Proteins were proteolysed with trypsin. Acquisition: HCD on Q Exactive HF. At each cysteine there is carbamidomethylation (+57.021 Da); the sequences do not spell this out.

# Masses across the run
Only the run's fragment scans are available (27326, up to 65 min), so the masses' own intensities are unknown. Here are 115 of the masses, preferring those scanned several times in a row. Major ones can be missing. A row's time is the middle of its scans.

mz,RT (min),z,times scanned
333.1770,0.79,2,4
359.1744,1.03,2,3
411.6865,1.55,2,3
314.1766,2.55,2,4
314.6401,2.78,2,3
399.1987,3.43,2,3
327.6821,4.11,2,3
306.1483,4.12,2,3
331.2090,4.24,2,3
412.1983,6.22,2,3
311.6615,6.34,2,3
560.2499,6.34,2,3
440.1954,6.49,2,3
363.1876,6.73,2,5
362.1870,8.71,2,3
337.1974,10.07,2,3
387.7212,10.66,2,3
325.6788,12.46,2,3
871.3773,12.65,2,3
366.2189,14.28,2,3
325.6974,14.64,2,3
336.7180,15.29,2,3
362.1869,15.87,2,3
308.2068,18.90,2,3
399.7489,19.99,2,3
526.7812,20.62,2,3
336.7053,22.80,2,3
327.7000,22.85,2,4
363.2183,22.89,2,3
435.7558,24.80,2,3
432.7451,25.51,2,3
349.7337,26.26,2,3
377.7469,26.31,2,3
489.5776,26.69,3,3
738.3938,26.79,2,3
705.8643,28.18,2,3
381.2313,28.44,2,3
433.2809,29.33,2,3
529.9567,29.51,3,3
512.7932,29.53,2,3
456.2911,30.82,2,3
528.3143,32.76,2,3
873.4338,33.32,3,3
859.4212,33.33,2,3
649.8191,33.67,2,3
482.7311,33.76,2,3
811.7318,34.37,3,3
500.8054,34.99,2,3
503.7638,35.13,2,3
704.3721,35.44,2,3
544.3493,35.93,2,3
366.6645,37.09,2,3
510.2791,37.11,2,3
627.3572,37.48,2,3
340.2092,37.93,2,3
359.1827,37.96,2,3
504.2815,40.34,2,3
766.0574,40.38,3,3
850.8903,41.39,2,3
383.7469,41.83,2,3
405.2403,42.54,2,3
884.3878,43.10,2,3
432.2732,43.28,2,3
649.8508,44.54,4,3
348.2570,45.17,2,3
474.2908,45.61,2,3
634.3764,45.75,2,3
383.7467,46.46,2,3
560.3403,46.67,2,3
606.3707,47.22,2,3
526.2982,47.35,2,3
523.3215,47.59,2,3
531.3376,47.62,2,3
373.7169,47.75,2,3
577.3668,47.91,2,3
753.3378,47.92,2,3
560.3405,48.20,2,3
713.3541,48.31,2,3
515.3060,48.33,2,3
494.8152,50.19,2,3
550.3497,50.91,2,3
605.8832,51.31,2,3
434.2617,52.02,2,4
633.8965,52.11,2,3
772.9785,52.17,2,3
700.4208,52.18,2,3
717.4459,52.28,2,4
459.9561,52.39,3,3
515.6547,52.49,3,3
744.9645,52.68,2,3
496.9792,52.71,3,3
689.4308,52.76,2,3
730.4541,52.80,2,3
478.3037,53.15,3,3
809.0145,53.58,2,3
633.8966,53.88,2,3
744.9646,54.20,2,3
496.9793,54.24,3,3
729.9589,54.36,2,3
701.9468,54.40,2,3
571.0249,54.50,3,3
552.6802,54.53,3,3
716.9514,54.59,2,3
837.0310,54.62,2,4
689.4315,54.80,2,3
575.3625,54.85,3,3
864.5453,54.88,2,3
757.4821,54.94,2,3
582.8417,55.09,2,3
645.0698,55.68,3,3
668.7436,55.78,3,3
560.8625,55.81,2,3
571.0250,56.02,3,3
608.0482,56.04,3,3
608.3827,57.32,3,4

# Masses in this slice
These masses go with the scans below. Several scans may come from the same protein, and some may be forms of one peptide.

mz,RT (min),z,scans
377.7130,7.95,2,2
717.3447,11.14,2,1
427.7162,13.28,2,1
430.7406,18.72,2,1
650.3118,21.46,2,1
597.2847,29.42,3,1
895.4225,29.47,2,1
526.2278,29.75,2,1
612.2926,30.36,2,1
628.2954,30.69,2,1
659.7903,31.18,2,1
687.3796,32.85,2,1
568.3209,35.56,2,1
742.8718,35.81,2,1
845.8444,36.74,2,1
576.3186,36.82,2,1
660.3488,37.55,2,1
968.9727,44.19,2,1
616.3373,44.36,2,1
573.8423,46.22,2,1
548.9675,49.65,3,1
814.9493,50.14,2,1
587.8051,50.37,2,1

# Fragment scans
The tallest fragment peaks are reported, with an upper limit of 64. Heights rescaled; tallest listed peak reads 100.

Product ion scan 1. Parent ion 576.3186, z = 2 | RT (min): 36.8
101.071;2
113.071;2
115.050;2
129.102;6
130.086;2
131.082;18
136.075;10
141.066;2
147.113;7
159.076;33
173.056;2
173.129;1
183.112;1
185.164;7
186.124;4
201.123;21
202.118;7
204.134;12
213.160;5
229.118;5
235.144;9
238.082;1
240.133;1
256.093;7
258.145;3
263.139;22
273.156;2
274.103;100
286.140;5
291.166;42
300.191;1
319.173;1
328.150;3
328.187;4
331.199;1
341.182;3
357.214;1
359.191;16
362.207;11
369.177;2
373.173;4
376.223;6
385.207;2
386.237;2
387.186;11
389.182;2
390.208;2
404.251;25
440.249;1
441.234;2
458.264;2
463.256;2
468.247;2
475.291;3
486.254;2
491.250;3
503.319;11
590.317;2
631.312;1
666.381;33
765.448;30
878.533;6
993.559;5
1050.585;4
Proposed sequence: TGDIVYVISGK
Match confidence: secure
Peak assignments: {"129.102": "y1-H2O", "130.086": "y1-NH3", "131.082": "a2", "136.075": "imm. Y", "141.066": "b2-H2O", "147.113": "y1", "159.076": "b2", "173.056": "int. GD", "173.129": "int. IS-CO", "183.112": "int. IS-H2O", "185.164": "int. IV-CO", "186.124": "y2-H2O", "201.123": "int. IS", "204.134": "y2", "213.160": "int. IV", "229.118": "int. DI", "235.144": "int. VY-CO", "240.133": "int. ISG-H2O", "256.093": "b3-H2O", "258.145": "int. ISG", "263.139": "int. VY", "273.156": "y3-H2O", "274.103": "b3", "286.140": "int. GDI", "291.166": "y3", "300.191": "int. VIS", "328.187": "int. DIV", "357.214": "int. VISG", "359.191": "a4", "362.207": "int. VYV", "369.177": "b4-H2O", "376.223": "int. IVY", "385.207": "int. GDIV", "386.237": "y4-H2O", "387.186": "b4", "404.251": "y4", "458.264": "a5", "463.256": "int. YVIS", "468.247": "b5-H2O", "475.291": "int. IVYV", "486.254": "b5", "491.250": "int. DIVY", "503.319": "y5", "631.312": "b6-H2O", "666.381": "y6", "765.448": "y7", "878.533": "y8", "993.559": "y9", "1050.585": "y10"}

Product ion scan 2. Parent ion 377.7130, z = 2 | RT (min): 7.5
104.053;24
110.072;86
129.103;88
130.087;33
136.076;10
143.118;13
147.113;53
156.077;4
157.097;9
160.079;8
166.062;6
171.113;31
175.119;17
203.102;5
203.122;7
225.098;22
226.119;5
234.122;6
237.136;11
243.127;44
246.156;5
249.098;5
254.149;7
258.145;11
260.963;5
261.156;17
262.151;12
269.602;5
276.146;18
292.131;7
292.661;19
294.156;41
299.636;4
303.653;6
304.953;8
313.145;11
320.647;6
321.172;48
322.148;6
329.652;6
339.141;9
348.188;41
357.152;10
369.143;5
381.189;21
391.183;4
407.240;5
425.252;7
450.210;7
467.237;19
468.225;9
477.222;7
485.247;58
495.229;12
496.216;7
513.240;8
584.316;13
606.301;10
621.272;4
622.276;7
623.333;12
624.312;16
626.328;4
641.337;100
Proposed sequence: IGVHSNK
Match confidence: secure
Peak assignments: {"110.072": "imm. H", "129.103": "y1-H2O", "130.087": "y1-NH3", "143.118": "a2", "147.113": "y1", "157.097": "int. GV", "171.113": "b2", "225.098": "int. HS", "234.122": "y4-H2O²⁺", "237.136": "int. VH", "243.127": "y4²⁺", "261.156": "y2", "292.661": "y5²⁺", "294.156": "int. GVH", "321.172": "y6²⁺", "339.141": "int. HSN", "348.188": "y3", "381.189": "int. GVHS", "407.240": "b4", "467.237": "y4-H2O", "468.225": "y4-NH3", "485.247": "y4", "584.316": "y5", "623.333": "y6-H2O", "624.312": "y6-NH3", "641.337": "y6"}

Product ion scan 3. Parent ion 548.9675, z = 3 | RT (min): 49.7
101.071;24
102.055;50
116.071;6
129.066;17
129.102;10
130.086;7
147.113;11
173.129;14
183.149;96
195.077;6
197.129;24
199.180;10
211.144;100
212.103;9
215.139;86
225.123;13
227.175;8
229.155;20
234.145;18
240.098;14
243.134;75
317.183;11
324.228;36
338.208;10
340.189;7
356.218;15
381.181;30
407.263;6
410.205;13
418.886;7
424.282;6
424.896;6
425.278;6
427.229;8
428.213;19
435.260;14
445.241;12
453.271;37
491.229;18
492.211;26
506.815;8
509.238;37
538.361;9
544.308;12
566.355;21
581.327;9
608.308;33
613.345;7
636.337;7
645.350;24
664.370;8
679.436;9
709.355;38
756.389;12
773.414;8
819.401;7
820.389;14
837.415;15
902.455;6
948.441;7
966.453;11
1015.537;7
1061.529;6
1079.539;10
Proposed sequence: ELLPLLEQTVQM[Oxidation]SK
Match confidence: secure
Peak assignments: {"101.071": "imm. Q", "102.055": "a1", "129.102": "y1-H2O", "130.086": "y1-NH3", "147.113": "y1", "183.149": "int. LP-CO", "199.180": "int. LL-CO", "211.144": "int. LP", "215.139": "a2", "225.123": "b2-H2O", "227.175": "int. LL", "234.145": "y2", "243.134": "b2", "317.183": "y3-CH4SO", "324.228": "int. LLP", "338.208": "b3-H2O", "356.218": "b3", "381.181": "y3", "410.205": "y7-H2O²⁺", "425.278": "a4", "435.260": "b4-H2O", "445.241": "y4-CH4SO", "453.271": "b4", "491.229": "y4-H2O", "492.211": "y4-NH3", "509.238": "y4", "538.361": "a5", "544.308": "y5-CH4SO", "566.355": "b5", "581.327": "int. PLLEQ", "608.308": "y5", "636.337": "y11-H2O²⁺", "679.436": "b6", "709.355": "y6", "773.414": "y7-CH4SO", "819.401": "y7-H2O", "820.389": "y7-NH3", "837.415": "y7", "902.455": "y8-CH4SO", "948.441": "y8-H2O", "966.453": "y8", "1015.537": "y9-CH4SO", "1061.529": "y9-H2O", "1079.539": "y9"}

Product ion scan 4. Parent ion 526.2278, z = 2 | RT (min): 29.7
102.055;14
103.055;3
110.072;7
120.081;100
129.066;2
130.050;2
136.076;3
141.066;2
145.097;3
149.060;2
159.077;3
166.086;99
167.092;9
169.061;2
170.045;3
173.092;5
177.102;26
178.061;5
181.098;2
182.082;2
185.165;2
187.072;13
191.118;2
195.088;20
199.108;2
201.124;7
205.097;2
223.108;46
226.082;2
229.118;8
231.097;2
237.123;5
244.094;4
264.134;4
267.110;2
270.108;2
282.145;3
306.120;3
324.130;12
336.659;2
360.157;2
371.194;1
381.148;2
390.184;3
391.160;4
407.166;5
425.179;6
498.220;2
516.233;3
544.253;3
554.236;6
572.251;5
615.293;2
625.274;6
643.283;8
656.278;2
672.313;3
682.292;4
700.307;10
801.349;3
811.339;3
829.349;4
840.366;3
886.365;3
Proposed sequence: GHETFAGEGF
Match confidence: secure
Peak assignments: {"102.055": "imm. E", "110.072": "imm. H", "120.081": "imm. F", "129.066": "int. AG", "159.077": "int. GE-CO", "166.086": "y1", "167.092": "a2", "169.061": "int. GE-H2O", "187.072": "int. GE", "195.088": "b2", "205.097": "y2-H2O", "223.108": "y2", "226.082": "int. GEG-H2O", "231.097": "int. ET", "244.094": "int. GEG", "267.110": "int. HE", "306.120": "b3-H2O", "324.130": "b3", "391.160": "y4-H2O", "407.166": "b4-H2O", "425.179": "b4", "544.253": "a5", "554.236": "b5-H2O", "572.251": "b5", "615.293": "a6", "625.274": "b6-H2O", "643.283": "b6", "672.313": "a7", "682.292": "b7-H2O", "700.307": "b7", "801.349": "a8", "811.339": "b8-H2O", "829.349": "b8", "886.365": "b9"}

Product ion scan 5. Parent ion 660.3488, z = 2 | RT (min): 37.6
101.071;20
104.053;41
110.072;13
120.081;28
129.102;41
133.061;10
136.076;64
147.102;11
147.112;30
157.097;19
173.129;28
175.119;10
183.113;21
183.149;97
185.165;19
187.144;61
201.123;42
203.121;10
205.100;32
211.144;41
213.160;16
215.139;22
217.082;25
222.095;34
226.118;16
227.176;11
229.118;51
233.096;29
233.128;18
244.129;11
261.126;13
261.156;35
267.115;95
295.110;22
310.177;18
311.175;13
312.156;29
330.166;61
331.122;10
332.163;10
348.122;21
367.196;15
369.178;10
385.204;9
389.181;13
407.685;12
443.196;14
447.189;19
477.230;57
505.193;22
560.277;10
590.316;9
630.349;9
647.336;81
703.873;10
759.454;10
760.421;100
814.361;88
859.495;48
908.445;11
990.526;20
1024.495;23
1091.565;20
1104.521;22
Proposed sequence: LDTMVLGISENK
Match confidence: secure
Peak assignments: {"104.053": "imm. M", "129.102": "y1-H2O", "147.112": "y1", "201.123": "a2", "229.118": "b2", "244.129": "y2-NH3", "261.156": "y2", "312.156": "b3-H2O", "330.166": "b3", "331.122": "int. SEN", "332.163": "int. TMV", "348.122": "int. DTM", "443.196": "b4-H2O", "447.189": "int. DTMV", "477.230": "y4", "560.277": "b5", "590.316": "y5", "647.336": "y6", "760.421": "y7", "859.495": "y8", "990.526": "y9", "1091.565": "y10"}

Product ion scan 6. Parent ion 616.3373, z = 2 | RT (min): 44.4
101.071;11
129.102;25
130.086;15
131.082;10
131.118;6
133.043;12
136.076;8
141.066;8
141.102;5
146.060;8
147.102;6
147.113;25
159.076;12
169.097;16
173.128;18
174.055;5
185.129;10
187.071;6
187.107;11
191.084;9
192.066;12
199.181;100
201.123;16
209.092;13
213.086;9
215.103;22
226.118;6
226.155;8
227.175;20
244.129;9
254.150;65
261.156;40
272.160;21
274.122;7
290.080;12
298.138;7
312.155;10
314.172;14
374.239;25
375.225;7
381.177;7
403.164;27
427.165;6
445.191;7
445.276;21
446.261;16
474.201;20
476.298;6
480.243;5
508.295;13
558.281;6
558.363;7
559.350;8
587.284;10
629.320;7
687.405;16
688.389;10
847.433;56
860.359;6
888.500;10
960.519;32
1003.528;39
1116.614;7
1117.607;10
Proposed sequence: ASILCELALNK
Match confidence: secure
Peak assignments: {"129.102": "y1-H2O", "130.086": "y1-NH3", "131.082": "a2", "133.043": "imm. C(cam)", "141.066": "b2-H2O", "147.113": "y1", "159.076": "b2", "244.129": "y2-NH3", "254.150": "b3-H2O", "261.156": "y2", "272.160": "b3", "314.172": "int. ELA", "374.239": "y3", "403.164": "int. LCE", "445.276": "y4", "474.201": "int. CELA", "558.363": "y5", "687.405": "y6", "847.433": "y7", "960.519": "y8"}

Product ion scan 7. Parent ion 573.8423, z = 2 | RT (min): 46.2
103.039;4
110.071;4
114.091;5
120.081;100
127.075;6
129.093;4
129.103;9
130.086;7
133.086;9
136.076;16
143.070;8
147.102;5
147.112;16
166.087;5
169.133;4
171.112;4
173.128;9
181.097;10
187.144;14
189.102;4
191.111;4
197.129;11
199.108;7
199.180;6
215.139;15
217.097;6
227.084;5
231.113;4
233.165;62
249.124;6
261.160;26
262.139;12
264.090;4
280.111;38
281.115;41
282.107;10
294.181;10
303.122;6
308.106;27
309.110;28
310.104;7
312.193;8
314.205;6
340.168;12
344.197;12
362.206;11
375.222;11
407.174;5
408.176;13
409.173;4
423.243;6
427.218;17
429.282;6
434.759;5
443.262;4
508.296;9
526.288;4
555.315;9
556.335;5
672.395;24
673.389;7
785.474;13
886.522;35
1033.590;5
Proposed sequence: LFTLVPTIDK
Match confidence: secure
Peak assignments: {"120.081": "imm. F", "129.103": "y1-H2O", "130.086": "y1-NH3", "147.112": "y1", "169.133": "int. VP-CO", "171.112": "int. PT-CO", "181.097": "int. PT-H2O", "187.144": "int. TL-CO", "197.129": "int. VP", "199.108": "int. PT", "215.139": "int. TL", "231.113": "int. FT-H2O", "233.165": "a2", "249.124": "int. FT", "261.160": "b2", "262.139": "y2", "294.181": "int. PTI-H2O", "312.193": "int. PTI", "314.205": "int. TLV", "344.197": "b3-H2O", "362.206": "b3", "375.222": "y3", "427.218": "int. PTID", "434.759": "y8-H2O²⁺", "508.296": "y9-H2O²⁺", "555.315": "y5-H2O", "672.395": "y6", "785.474": "y7", "886.522": "y8", "1033.590": "y9"}

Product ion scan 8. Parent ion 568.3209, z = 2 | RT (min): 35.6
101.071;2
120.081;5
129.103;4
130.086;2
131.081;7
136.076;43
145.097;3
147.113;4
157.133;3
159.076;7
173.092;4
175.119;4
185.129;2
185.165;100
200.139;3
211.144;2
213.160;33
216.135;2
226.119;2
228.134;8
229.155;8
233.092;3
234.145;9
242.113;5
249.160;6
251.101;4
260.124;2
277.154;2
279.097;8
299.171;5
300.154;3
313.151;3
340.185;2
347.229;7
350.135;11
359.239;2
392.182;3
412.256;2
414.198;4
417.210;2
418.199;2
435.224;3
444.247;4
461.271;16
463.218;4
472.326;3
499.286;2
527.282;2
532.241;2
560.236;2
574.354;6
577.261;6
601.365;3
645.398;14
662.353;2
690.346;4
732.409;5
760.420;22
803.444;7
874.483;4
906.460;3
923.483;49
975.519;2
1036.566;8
Proposed sequence: VLYDAINLSK
Match confidence: secure
Peak assignments: {"129.103": "y1-H2O", "130.086": "y1-NH3", "136.076": "imm. Y", "147.113": "y1", "157.133": "int. AI-CO", "185.129": "int. AI", "185.165": "a2", "200.139": "int. IN-CO", "213.160": "b2", "216.135": "y2-H2O", "228.134": "int. IN", "234.145": "y2", "249.160": "int. LY-CO", "251.101": "int. YD-CO", "277.154": "int. LY", "279.097": "int. YD", "299.171": "int. AIN", "300.154": "int. DAI", "347.229": "y3", "350.135": "int. YDA", "392.182": "int. LYD", "412.256": "int. AINL", "414.198": "int. DAIN", "444.247": "y4-NH3", "461.271": "y4", "463.218": "int. LYDA", "574.354": "y5", "645.398": "y6", "760.420": "y7", "906.460": "y8-NH3", "923.483": "y8", "1036.566": "y9"}

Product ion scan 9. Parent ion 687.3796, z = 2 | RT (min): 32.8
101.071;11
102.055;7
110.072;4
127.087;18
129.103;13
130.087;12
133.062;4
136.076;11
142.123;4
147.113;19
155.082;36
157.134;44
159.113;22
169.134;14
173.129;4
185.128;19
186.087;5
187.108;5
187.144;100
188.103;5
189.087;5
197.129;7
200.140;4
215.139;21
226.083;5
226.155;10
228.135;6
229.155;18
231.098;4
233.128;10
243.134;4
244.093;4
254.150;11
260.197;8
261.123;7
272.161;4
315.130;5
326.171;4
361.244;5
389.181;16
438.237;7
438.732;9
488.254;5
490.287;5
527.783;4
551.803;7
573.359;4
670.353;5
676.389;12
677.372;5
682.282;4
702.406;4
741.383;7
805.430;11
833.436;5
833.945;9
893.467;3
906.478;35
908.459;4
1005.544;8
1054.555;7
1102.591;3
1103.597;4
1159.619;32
Proposed sequence: TIGPVTESVETLK
Match confidence: secure
Peak assignments: {"102.055": "imm. E", "127.087": "int. GP-CO", "129.103": "y1-H2O", "130.087": "y1-NH3", "147.113": "y1", "155.082": "int. GP", "159.113": "int. SV-CO", "187.108": "int. SV", "187.144": "a2", "197.129": "b2-H2O", "215.139": "b2", "231.098": "int. TE", "254.150": "b3-H2O", "260.197": "y2", "272.161": "b3", "361.244": "y3", "490.287": "y4", "551.803": "y10²⁺", "676.389": "y6", "805.430": "y7", "906.478": "y8", "1005.544": "y9", "1102.591": "y10", "1103.597": "y10 13C", "1159.619": "y11"}

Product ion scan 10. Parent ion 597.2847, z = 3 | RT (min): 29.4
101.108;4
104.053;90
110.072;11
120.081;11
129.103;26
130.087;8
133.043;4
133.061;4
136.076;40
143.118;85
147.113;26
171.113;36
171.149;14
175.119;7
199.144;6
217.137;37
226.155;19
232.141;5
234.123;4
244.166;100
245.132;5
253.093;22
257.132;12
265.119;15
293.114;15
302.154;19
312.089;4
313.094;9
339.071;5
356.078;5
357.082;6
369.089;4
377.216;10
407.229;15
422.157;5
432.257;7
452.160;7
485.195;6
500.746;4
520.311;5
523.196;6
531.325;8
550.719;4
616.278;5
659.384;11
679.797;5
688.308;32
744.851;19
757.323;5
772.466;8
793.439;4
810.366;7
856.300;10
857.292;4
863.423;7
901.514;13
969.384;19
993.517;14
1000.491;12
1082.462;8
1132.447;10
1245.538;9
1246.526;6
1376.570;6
Proposed sequence: GLMLGSCAHNNDIYPK
Match confidence: secure
Peak assignments: {"101.108": "imm. K", "104.053": "imm. M", "110.072": "imm. H", "129.103": "y1-H2O", "130.087": "y1-NH3", "133.043": "imm. C(cam)", "136.076": "imm. Y", "143.118": "a2", "147.113": "y1", "171.113": "b2", "217.137": "int. LM-CO", "226.155": "y2-H2O", "244.166": "y2", "245.132": "int. LM", "302.154": "b3", "407.229": "y3", "500.746": "y8²⁺", "520.311": "y4", "616.278": "y10²⁺", "679.797": "y12-NH3²⁺", "688.308": "y12²⁺", "744.851": "y13²⁺", "810.366": "y14²⁺", "863.423": "y7", "1000.491": "y8"}
Further peaks fit a co-eluting peptide: YEELQVTVGR [z=2] - y1 175.119, y2 232.141, b2 293.114, b3 422.157, y4 432.257, y5 531.325, y6 659.384, y7 772.466, y8 901.514

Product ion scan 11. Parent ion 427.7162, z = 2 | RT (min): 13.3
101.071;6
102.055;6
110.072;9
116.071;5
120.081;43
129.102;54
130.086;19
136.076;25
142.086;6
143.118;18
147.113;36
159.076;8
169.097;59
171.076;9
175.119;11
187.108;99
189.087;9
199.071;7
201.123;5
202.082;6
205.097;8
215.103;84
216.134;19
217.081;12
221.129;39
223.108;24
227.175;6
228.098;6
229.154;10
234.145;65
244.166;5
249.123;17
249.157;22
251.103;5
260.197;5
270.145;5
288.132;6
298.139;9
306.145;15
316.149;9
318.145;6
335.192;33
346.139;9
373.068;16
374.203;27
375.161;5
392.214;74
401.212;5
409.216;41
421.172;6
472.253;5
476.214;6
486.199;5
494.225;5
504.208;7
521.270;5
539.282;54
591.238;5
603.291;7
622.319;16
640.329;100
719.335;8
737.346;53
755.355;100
Proposed sequence: VDTFGTSK
Match confidence: secure
Peak assignments: {"120.081": "imm. F", "129.102": "y1-H2O", "130.086": "y1-NH3", "147.113": "y1", "159.076": "int. GT", "171.076": "int. TS-H2O", "187.108": "a2", "189.087": "int. TS", "199.071": "int. DT-H2O", "205.097": "int. FG", "215.103": "b2", "216.134": "y2-H2O", "217.081": "int. DT", "221.129": "int. TF-CO", "234.145": "y2", "249.123": "int. TF", "270.145": "y5²⁺", "288.132": "int. TFG-H2O", "298.139": "b3-H2O", "306.145": "int. TFG", "316.149": "b3", "335.192": "y3", "374.203": "y4-H2O", "392.214": "y4", "421.172": "int. DTFG", "521.270": "y5-H2O", "539.282": "y5", "622.319": "y6-H2O", "640.329": "y6", "737.346": "y7-H2O", "755.355": "y7"}

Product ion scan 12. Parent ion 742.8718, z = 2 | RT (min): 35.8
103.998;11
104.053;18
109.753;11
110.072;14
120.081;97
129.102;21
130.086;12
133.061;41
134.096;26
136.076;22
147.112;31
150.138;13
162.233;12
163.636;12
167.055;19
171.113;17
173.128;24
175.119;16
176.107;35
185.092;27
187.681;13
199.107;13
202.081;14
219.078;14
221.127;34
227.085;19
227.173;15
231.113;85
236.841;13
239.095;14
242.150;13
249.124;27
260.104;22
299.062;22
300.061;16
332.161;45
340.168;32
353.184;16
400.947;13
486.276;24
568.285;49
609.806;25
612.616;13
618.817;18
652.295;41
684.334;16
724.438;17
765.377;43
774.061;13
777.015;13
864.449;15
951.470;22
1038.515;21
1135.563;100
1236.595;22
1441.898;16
Proposed sequence: FTTPSSVLGTDTMK
Match confidence: secure
Peak assignments: {"104.053": "imm. M", "120.081": "imm. F", "129.102": "y1-H2O", "130.086": "y1-NH3", "147.112": "y1", "171.113": "int. LG", "185.092": "int. PS", "199.107": "int. TP", "221.127": "a2", "231.113": "b2-H2O", "249.124": "b2", "332.161": "b3-H2O", "568.285": "y11²⁺", "609.806": "y12-H2O²⁺", "618.817": "y12²⁺", "652.295": "y6", "765.377": "y7", "864.449": "y8", "951.470": "y9", "1038.515": "y10", "1135.563": "y11", "1236.595": "y12"}

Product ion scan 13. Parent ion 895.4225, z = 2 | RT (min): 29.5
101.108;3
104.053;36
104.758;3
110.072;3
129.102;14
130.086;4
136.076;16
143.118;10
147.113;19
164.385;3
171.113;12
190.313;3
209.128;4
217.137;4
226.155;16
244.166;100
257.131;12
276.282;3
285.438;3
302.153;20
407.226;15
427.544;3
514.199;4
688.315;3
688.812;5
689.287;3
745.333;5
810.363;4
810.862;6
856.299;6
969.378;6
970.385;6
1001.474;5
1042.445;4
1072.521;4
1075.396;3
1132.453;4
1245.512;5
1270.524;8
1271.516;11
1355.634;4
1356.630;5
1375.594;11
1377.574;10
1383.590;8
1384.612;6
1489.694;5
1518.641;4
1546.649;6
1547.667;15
Same neutral mass as scan 10, in a different charge state and at about the same time. Recurring here: that scan's b2, b3, y1, y2, y3, y12²⁺ and y14²⁺.
Proposed sequence: GLMLGSCAHNNDIYPK
Match confidence: probable
Peak assignments: {"101.108": "imm. K", "104.053": "imm. M", "110.072": "imm. H", "129.102": "y1-H2O", "130.086": "y1-NH3", "136.076": "imm. Y", "143.118": "a2", "147.113": "y1", "171.113": "b2", "226.155": "y2-H2O", "244.166": "y2", "302.153": "b3", "407.226": "y3", "688.315": "y12²⁺", "688.812": "y12²⁺ 13C", "810.363": "y14²⁺", "810.862": "y14²⁺ 13C", "1270.524": "b12", "1375.594": "y12", "1383.590": "b13", "1546.649": "b14"}

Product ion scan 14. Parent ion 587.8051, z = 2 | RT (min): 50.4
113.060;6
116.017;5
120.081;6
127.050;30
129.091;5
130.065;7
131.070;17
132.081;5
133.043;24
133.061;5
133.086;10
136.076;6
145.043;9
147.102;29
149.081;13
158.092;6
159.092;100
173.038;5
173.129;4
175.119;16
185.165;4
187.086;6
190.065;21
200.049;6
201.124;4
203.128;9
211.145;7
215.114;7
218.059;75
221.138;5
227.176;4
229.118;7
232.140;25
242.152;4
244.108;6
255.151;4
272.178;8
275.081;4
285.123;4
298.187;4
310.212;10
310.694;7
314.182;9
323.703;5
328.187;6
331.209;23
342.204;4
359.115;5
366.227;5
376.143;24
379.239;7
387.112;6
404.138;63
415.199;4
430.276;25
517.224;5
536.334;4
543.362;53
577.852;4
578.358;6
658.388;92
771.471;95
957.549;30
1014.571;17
Proposed sequence: CGWLDLVVGR
Match confidence: secure
Peak assignments: {"133.043": "a1", "158.092": "y1-NH3", "159.092": "imm. W", "175.119": "y1", "190.065": "a2", "200.049": "b2-H2O", "201.124": "int. LD-CO", "215.114": "y2-NH3", "218.059": "b2", "229.118": "int. LD", "232.140": "y2", "244.108": "int. GW", "314.182": "y3-NH3", "328.187": "int. DLV", "331.209": "y3", "342.204": "int. LDL", "376.143": "a3", "404.138": "b3", "415.199": "int. WLD", "430.276": "y4", "517.224": "b4", "543.362": "y5", "658.388": "y6", "771.471": "y7", "957.549": "y8", "1014.571": "y9"}

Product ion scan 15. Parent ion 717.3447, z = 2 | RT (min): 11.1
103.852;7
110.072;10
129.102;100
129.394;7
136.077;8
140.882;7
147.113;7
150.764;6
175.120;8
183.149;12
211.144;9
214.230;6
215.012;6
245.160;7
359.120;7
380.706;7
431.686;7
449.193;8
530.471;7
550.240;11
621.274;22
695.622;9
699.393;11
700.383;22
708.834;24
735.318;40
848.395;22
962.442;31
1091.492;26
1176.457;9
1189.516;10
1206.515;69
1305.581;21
Proposed sequence: KVDENLNATNCR
Match confidence: secure
Peak assignments: {"175.120": "y1", "211.144": "b2-NH3", "359.120": "int. DEN", "449.193": "y3", "550.240": "y4", "621.274": "y5", "708.834": "p-NH3²⁺", "735.318": "y6", "848.395": "y7", "962.442": "y8", "1091.492": "y9", "1206.515": "y10", "1305.581": "y11"}

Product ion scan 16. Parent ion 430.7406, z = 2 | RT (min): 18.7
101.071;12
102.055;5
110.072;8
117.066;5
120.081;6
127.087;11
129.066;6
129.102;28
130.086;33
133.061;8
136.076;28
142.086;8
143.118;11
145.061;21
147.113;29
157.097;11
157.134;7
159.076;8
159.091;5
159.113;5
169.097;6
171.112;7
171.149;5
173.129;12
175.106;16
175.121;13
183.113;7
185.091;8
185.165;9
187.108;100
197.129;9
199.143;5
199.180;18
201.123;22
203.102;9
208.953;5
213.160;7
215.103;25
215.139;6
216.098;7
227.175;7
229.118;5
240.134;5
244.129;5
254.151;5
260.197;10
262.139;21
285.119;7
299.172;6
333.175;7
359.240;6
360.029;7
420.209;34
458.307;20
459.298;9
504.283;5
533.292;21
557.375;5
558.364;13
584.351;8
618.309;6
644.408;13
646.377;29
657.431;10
Proposed sequence: DVIISADK
Match confidence: secure
Peak assignments: {"129.102": "y1-H2O", "130.086": "y1-NH3", "147.113": "y1", "187.108": "a2", "215.103": "b2", "244.129": "y2-H2O", "262.139": "y2", "333.175": "y3", "420.209": "y4", "533.292": "y5", "646.377": "y6"}

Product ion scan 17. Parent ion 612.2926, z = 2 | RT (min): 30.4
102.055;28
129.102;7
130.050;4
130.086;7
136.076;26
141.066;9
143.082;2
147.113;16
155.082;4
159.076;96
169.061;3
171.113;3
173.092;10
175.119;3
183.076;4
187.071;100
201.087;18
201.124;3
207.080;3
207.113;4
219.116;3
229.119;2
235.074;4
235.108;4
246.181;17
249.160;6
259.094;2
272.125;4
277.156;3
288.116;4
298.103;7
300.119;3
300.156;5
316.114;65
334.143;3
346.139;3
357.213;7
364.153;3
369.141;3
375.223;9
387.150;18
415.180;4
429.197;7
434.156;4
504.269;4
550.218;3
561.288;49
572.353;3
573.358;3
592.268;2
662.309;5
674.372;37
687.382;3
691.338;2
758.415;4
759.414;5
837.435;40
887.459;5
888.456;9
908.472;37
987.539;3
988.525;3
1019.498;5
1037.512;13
Proposed sequence: DAEAYLGEEVK
Match confidence: secure
Peak assignments: {"102.055": "imm. E", "129.102": "y1-H2O", "130.086": "y1-NH3", "136.076": "imm. Y", "147.113": "y1", "159.076": "a2", "169.061": "b2-H2O", "171.113": "int. LG", "173.092": "int. AE-CO", "183.076": "int. AE-H2O", "187.071": "b2", "201.087": "int. AE", "201.124": "int. EV-CO", "207.113": "int. AY-CO", "229.119": "int. EV", "235.108": "int. AY", "246.181": "y2", "249.160": "int. YL-CO", "259.094": "int. EE", "272.125": "int. AEA", "277.156": "int. YL", "288.116": "a3", "298.103": "b3-H2O", "300.156": "int. LGE", "316.114": "b3", "346.139": "int. EAY-H2O", "357.213": "y3-H2O", "364.153": "int. EAY", "369.141": "b4-H2O", "375.223": "y3", "387.150": "b4", "415.180": "int. GEEV", "429.197": "int. LGEE", "504.269": "y4", "550.218": "b5", "561.288": "y5", "674.372": "y6", "837.435": "y7", "908.472": "y8", "1019.498": "y9-H2O", "1037.512": "y9"}
Further peaks fit a co-eluting peptide: M[Oxidation]SVEADINGLR [z=2] - y1 175.119, b2 235.074, b3 334.143, y5 572.353, y6 687.382, y7 758.415, y8 887.459

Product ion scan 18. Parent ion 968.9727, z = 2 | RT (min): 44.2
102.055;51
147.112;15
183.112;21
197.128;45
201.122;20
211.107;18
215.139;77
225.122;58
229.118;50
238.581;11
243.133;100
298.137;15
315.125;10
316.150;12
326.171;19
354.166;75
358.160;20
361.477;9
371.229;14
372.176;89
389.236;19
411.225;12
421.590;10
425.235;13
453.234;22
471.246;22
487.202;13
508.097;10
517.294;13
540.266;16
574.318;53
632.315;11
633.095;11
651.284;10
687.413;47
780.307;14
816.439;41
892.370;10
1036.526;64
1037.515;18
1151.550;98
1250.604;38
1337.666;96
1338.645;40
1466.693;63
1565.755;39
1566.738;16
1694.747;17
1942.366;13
Proposed sequence: ELEVESVDGYELGQEIK
Match confidence: secure
Peak assignments: {"102.055": "a1", "147.112": "y1", "201.122": "int. EV-CO", "211.107": "int. EV-H2O", "215.139": "a2", "225.122": "b2-H2O", "229.118": "int. EV", "243.133": "b2", "298.137": "int. VES-H2O", "316.150": "int. VES", "354.166": "b3-H2O", "358.160": "int. EVE", "371.229": "y3-H2O", "372.176": "b3", "389.236": "y3", "453.234": "b4-H2O", "471.246": "b4", "517.294": "y4", "574.318": "y5", "687.413": "y6", "816.439": "y7", "1036.526": "y9", "1151.550": "y10", "1250.604": "y11", "1337.666": "y12", "1466.693": "y13", "1565.755": "y14"}

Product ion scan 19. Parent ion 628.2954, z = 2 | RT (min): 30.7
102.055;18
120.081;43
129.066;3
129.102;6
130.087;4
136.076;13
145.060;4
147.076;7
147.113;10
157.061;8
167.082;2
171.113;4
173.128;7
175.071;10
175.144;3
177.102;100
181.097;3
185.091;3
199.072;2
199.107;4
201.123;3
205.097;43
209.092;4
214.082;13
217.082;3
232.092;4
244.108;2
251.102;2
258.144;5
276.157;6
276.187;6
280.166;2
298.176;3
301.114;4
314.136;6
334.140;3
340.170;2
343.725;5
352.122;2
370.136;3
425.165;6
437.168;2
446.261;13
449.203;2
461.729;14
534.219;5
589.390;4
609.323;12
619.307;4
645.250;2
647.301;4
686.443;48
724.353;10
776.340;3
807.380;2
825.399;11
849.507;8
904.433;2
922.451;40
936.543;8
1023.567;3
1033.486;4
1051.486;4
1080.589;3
Proposed sequence: GFEPTDYGIEK
Match confidence: secure
Peak assignments: {"102.055": "imm. E", "120.081": "imm. F", "129.102": "y1-H2O", "130.087": "y1-NH3", "136.076": "imm. Y", "147.113": "y1", "171.113": "int. GI", "177.102": "a2", "181.097": "int. PT-H2O", "199.072": "int. TD-H2O", "199.107": "int. PT", "205.097": "b2", "217.082": "int. TD", "258.144": "y2-H2O", "276.157": "y2", "314.136": "int. PTD", "334.140": "b3", "437.168": "int. TDYG", "446.261": "y4", "449.203": "int. DYGI", "461.729": "y8²⁺", "534.219": "int. PTDYG", "609.323": "y5", "647.301": "int. PTDYGI", "724.353": "y6", "807.380": "y7-H2O", "825.399": "y7", "904.433": "y8-H2O", "922.451": "y8", "1033.486": "y9-H2O", "1051.486": "y9"}

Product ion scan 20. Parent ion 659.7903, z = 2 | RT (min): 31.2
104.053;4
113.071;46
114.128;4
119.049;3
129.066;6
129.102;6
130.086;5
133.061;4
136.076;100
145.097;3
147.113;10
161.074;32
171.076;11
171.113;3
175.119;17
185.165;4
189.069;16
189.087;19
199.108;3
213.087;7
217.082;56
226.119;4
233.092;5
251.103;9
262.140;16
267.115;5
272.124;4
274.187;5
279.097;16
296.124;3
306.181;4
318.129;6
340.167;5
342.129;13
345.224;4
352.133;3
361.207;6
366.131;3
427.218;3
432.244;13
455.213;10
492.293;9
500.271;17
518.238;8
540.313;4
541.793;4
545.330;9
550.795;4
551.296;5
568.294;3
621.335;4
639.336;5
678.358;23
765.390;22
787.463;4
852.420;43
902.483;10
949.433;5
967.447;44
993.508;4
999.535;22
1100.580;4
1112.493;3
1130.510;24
Proposed sequence: GMYDSSGEFAVR
Match confidence: secure
Peak assignments: {"104.053": "imm. M", "136.076": "imm. Y", "161.074": "a2", "171.113": "int. AV", "175.119": "y1", "189.069": "b2", "251.103": "int. YD-CO", "274.187": "y2", "279.097": "int. YD", "345.224": "y3", "352.133": "b3", "366.131": "int. YDS", "492.293": "y4", "621.335": "y5", "678.358": "y6", "765.390": "y7", "852.420": "y8", "949.433": "y9-H2O", "967.447": "y9", "1112.493": "y10-H2O", "1130.510": "y10"}

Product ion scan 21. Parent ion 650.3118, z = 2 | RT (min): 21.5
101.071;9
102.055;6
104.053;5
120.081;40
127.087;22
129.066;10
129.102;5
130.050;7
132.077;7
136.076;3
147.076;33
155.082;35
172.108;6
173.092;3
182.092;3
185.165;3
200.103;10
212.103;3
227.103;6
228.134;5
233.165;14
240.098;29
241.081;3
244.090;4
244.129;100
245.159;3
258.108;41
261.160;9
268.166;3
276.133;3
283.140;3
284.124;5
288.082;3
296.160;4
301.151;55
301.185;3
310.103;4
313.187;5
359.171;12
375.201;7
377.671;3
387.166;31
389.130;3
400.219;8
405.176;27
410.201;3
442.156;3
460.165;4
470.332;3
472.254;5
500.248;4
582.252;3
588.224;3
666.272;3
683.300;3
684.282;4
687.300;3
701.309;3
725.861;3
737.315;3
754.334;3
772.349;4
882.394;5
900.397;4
Proposed sequence: QAIDGDTAQVGPQ
Match confidence: secure
Peak assignments: {"101.071": "a1", "127.087": "int. GP-CO", "129.066": "y1-H2O", "130.050": "y1-NH3", "147.076": "y1", "155.082": "int. GP", "172.108": "a2", "173.092": "int. TA", "182.092": "b2-H2O", "200.103": "b2", "227.103": "y2-NH3", "228.134": "int. QV", "244.129": "y2", "283.140": "y3-H2O", "284.124": "y3-NH3", "288.082": "int. DGD", "296.160": "b3-NH3", "301.151": "y3", "313.187": "b3", "389.130": "int. DGDT", "400.219": "y4", "410.201": "b4-H2O", "582.252": "b6-H2O", "683.300": "b7-H2O", "684.282": "b7-NH3", "701.309": "b7", "754.334": "b8-H2O", "772.349": "b8", "882.394": "b9-H2O", "900.397": "b9"}

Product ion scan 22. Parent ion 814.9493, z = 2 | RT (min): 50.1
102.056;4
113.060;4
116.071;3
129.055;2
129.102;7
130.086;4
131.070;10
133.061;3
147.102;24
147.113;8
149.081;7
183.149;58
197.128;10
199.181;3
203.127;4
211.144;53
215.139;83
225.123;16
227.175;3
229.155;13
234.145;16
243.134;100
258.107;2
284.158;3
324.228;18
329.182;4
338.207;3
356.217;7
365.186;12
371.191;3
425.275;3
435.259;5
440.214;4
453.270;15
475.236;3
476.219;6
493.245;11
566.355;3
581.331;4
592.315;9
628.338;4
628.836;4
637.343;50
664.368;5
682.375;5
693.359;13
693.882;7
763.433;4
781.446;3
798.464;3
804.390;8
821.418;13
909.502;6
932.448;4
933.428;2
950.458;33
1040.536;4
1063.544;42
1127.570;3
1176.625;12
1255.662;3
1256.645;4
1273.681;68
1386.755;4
Relative to scan 3, the neutral mass is about 16.00 Da lighter. The peaks in common include scan 3's b2, b3, b4, b5, y1 and y2. Shifted by that mass: scan 3's y3 to 365.186, y4 to 493.245, y5 to 592.315, y6 to 693.359, y7 to 821.418.
Proposed sequence: ELLPLLEQTVQMSK
Match confidence: secure
Peak assignments: {"102.056": "a1", "129.102": "y1-H2O", "130.086": "y1-NH3", "147.113": "y1", "183.149": "int. LP-CO", "199.181": "int. LL-CO", "211.144": "int. LP", "215.139": "a2", "225.123": "b2-H2O", "227.175": "int. LL", "234.145": "y2", "243.134": "b2", "258.107": "int. EQ", "324.228": "int. LLP", "329.182": "int. QTV", "338.207": "b3-H2O", "356.217": "b3", "365.186": "y3", "371.191": "int. LEQ", "425.275": "a4", "435.259": "b4-H2O", "453.270": "b4", "475.236": "y4-H2O", "476.219": "y4-NH3", "493.245": "y4", "566.355": "b5", "581.331": "int. PLLEQ", "592.315": "y5", "628.338": "y11-H2O²⁺", "628.836": "y11-NH3²⁺", "637.343": "y11²⁺", "682.375": "int. PLLEQT", "693.359": "y6", "693.882": "y12²⁺", "804.390": "y7-NH3", "821.418": "y7", "932.448": "y8-H2O", "933.428": "y8-NH3", "950.458": "y8", "1063.544": "y9", "1176.625": "y10", "1255.662": "y11-H2O", "1256.645": "y11-NH3", "1273.681": "y11", "1386.755": "y12"}

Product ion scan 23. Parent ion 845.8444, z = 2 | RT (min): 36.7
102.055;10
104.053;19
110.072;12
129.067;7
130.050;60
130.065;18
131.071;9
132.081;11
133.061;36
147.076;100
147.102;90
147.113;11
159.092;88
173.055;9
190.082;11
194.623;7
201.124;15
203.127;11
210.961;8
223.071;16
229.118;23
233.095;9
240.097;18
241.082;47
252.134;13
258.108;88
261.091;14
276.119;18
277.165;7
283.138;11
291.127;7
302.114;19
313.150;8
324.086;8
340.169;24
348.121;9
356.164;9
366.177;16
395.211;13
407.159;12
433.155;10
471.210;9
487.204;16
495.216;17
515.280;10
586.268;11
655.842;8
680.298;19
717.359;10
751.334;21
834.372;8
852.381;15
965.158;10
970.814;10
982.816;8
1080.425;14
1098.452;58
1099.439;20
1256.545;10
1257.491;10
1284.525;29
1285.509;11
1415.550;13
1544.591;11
Proposed sequence: EVHEGQATMDWMEQ
Match confidence: secure
Peak assignments: {"102.055": "a1", "104.053": "imm. M", "110.072": "imm. H", "129.067": "y1-H2O", "130.050": "y1-NH3", "147.076": "y1", "159.092": "imm. W", "201.124": "a2", "229.118": "b2", "233.095": "int. TM", "258.108": "y2-H2O", "261.091": "int. ME", "276.119": "y2", "302.114": "int. DW", "348.121": "int. TMD", "366.177": "b3", "407.159": "y3", "433.155": "int. MDW", "495.216": "b4", "680.298": "b6", "751.334": "b7", "834.372": "b8-H2O", "852.381": "b8", "1080.425": "b10-H2O", "1098.452": "b10", "1284.525": "b11", "1415.550": "b12", "1544.591": "b13"}

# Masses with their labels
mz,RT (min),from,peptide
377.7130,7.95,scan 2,IGVHSNK
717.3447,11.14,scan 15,KVDENLNATNCR
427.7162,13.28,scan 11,VDTFGTSK
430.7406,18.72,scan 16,DVIISADK
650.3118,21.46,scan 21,QAIDGDTAQVGPQ
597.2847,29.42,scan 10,GLMLGSCAHNNDIYPK
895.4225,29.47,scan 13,GLMLGSCAHNNDIYPK
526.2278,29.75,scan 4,GHETFAGEGF
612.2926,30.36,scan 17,DAEAYLGEEVK
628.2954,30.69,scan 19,GFEPTDYGIEK
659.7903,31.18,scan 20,GMYDSSGEFAVR
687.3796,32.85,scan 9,TIGPVTESVETLK
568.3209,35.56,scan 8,VLYDAINLSK
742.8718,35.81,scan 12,FTTPSSVLGTDTMK
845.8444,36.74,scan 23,EVHEGQATMDWMEQ
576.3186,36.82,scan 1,TGDIVYVISGK
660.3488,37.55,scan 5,LDTMVLGISENK
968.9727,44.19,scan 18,ELEVESVDGYELGQEIK
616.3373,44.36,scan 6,ASILCELALNK
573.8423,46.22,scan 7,LFTLVPTIDK
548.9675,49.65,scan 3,ELLPLLEQTVQM[Oxidation]SK
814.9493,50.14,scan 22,ELLPLLEQTVQMSK
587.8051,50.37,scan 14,CGWLDLVVGR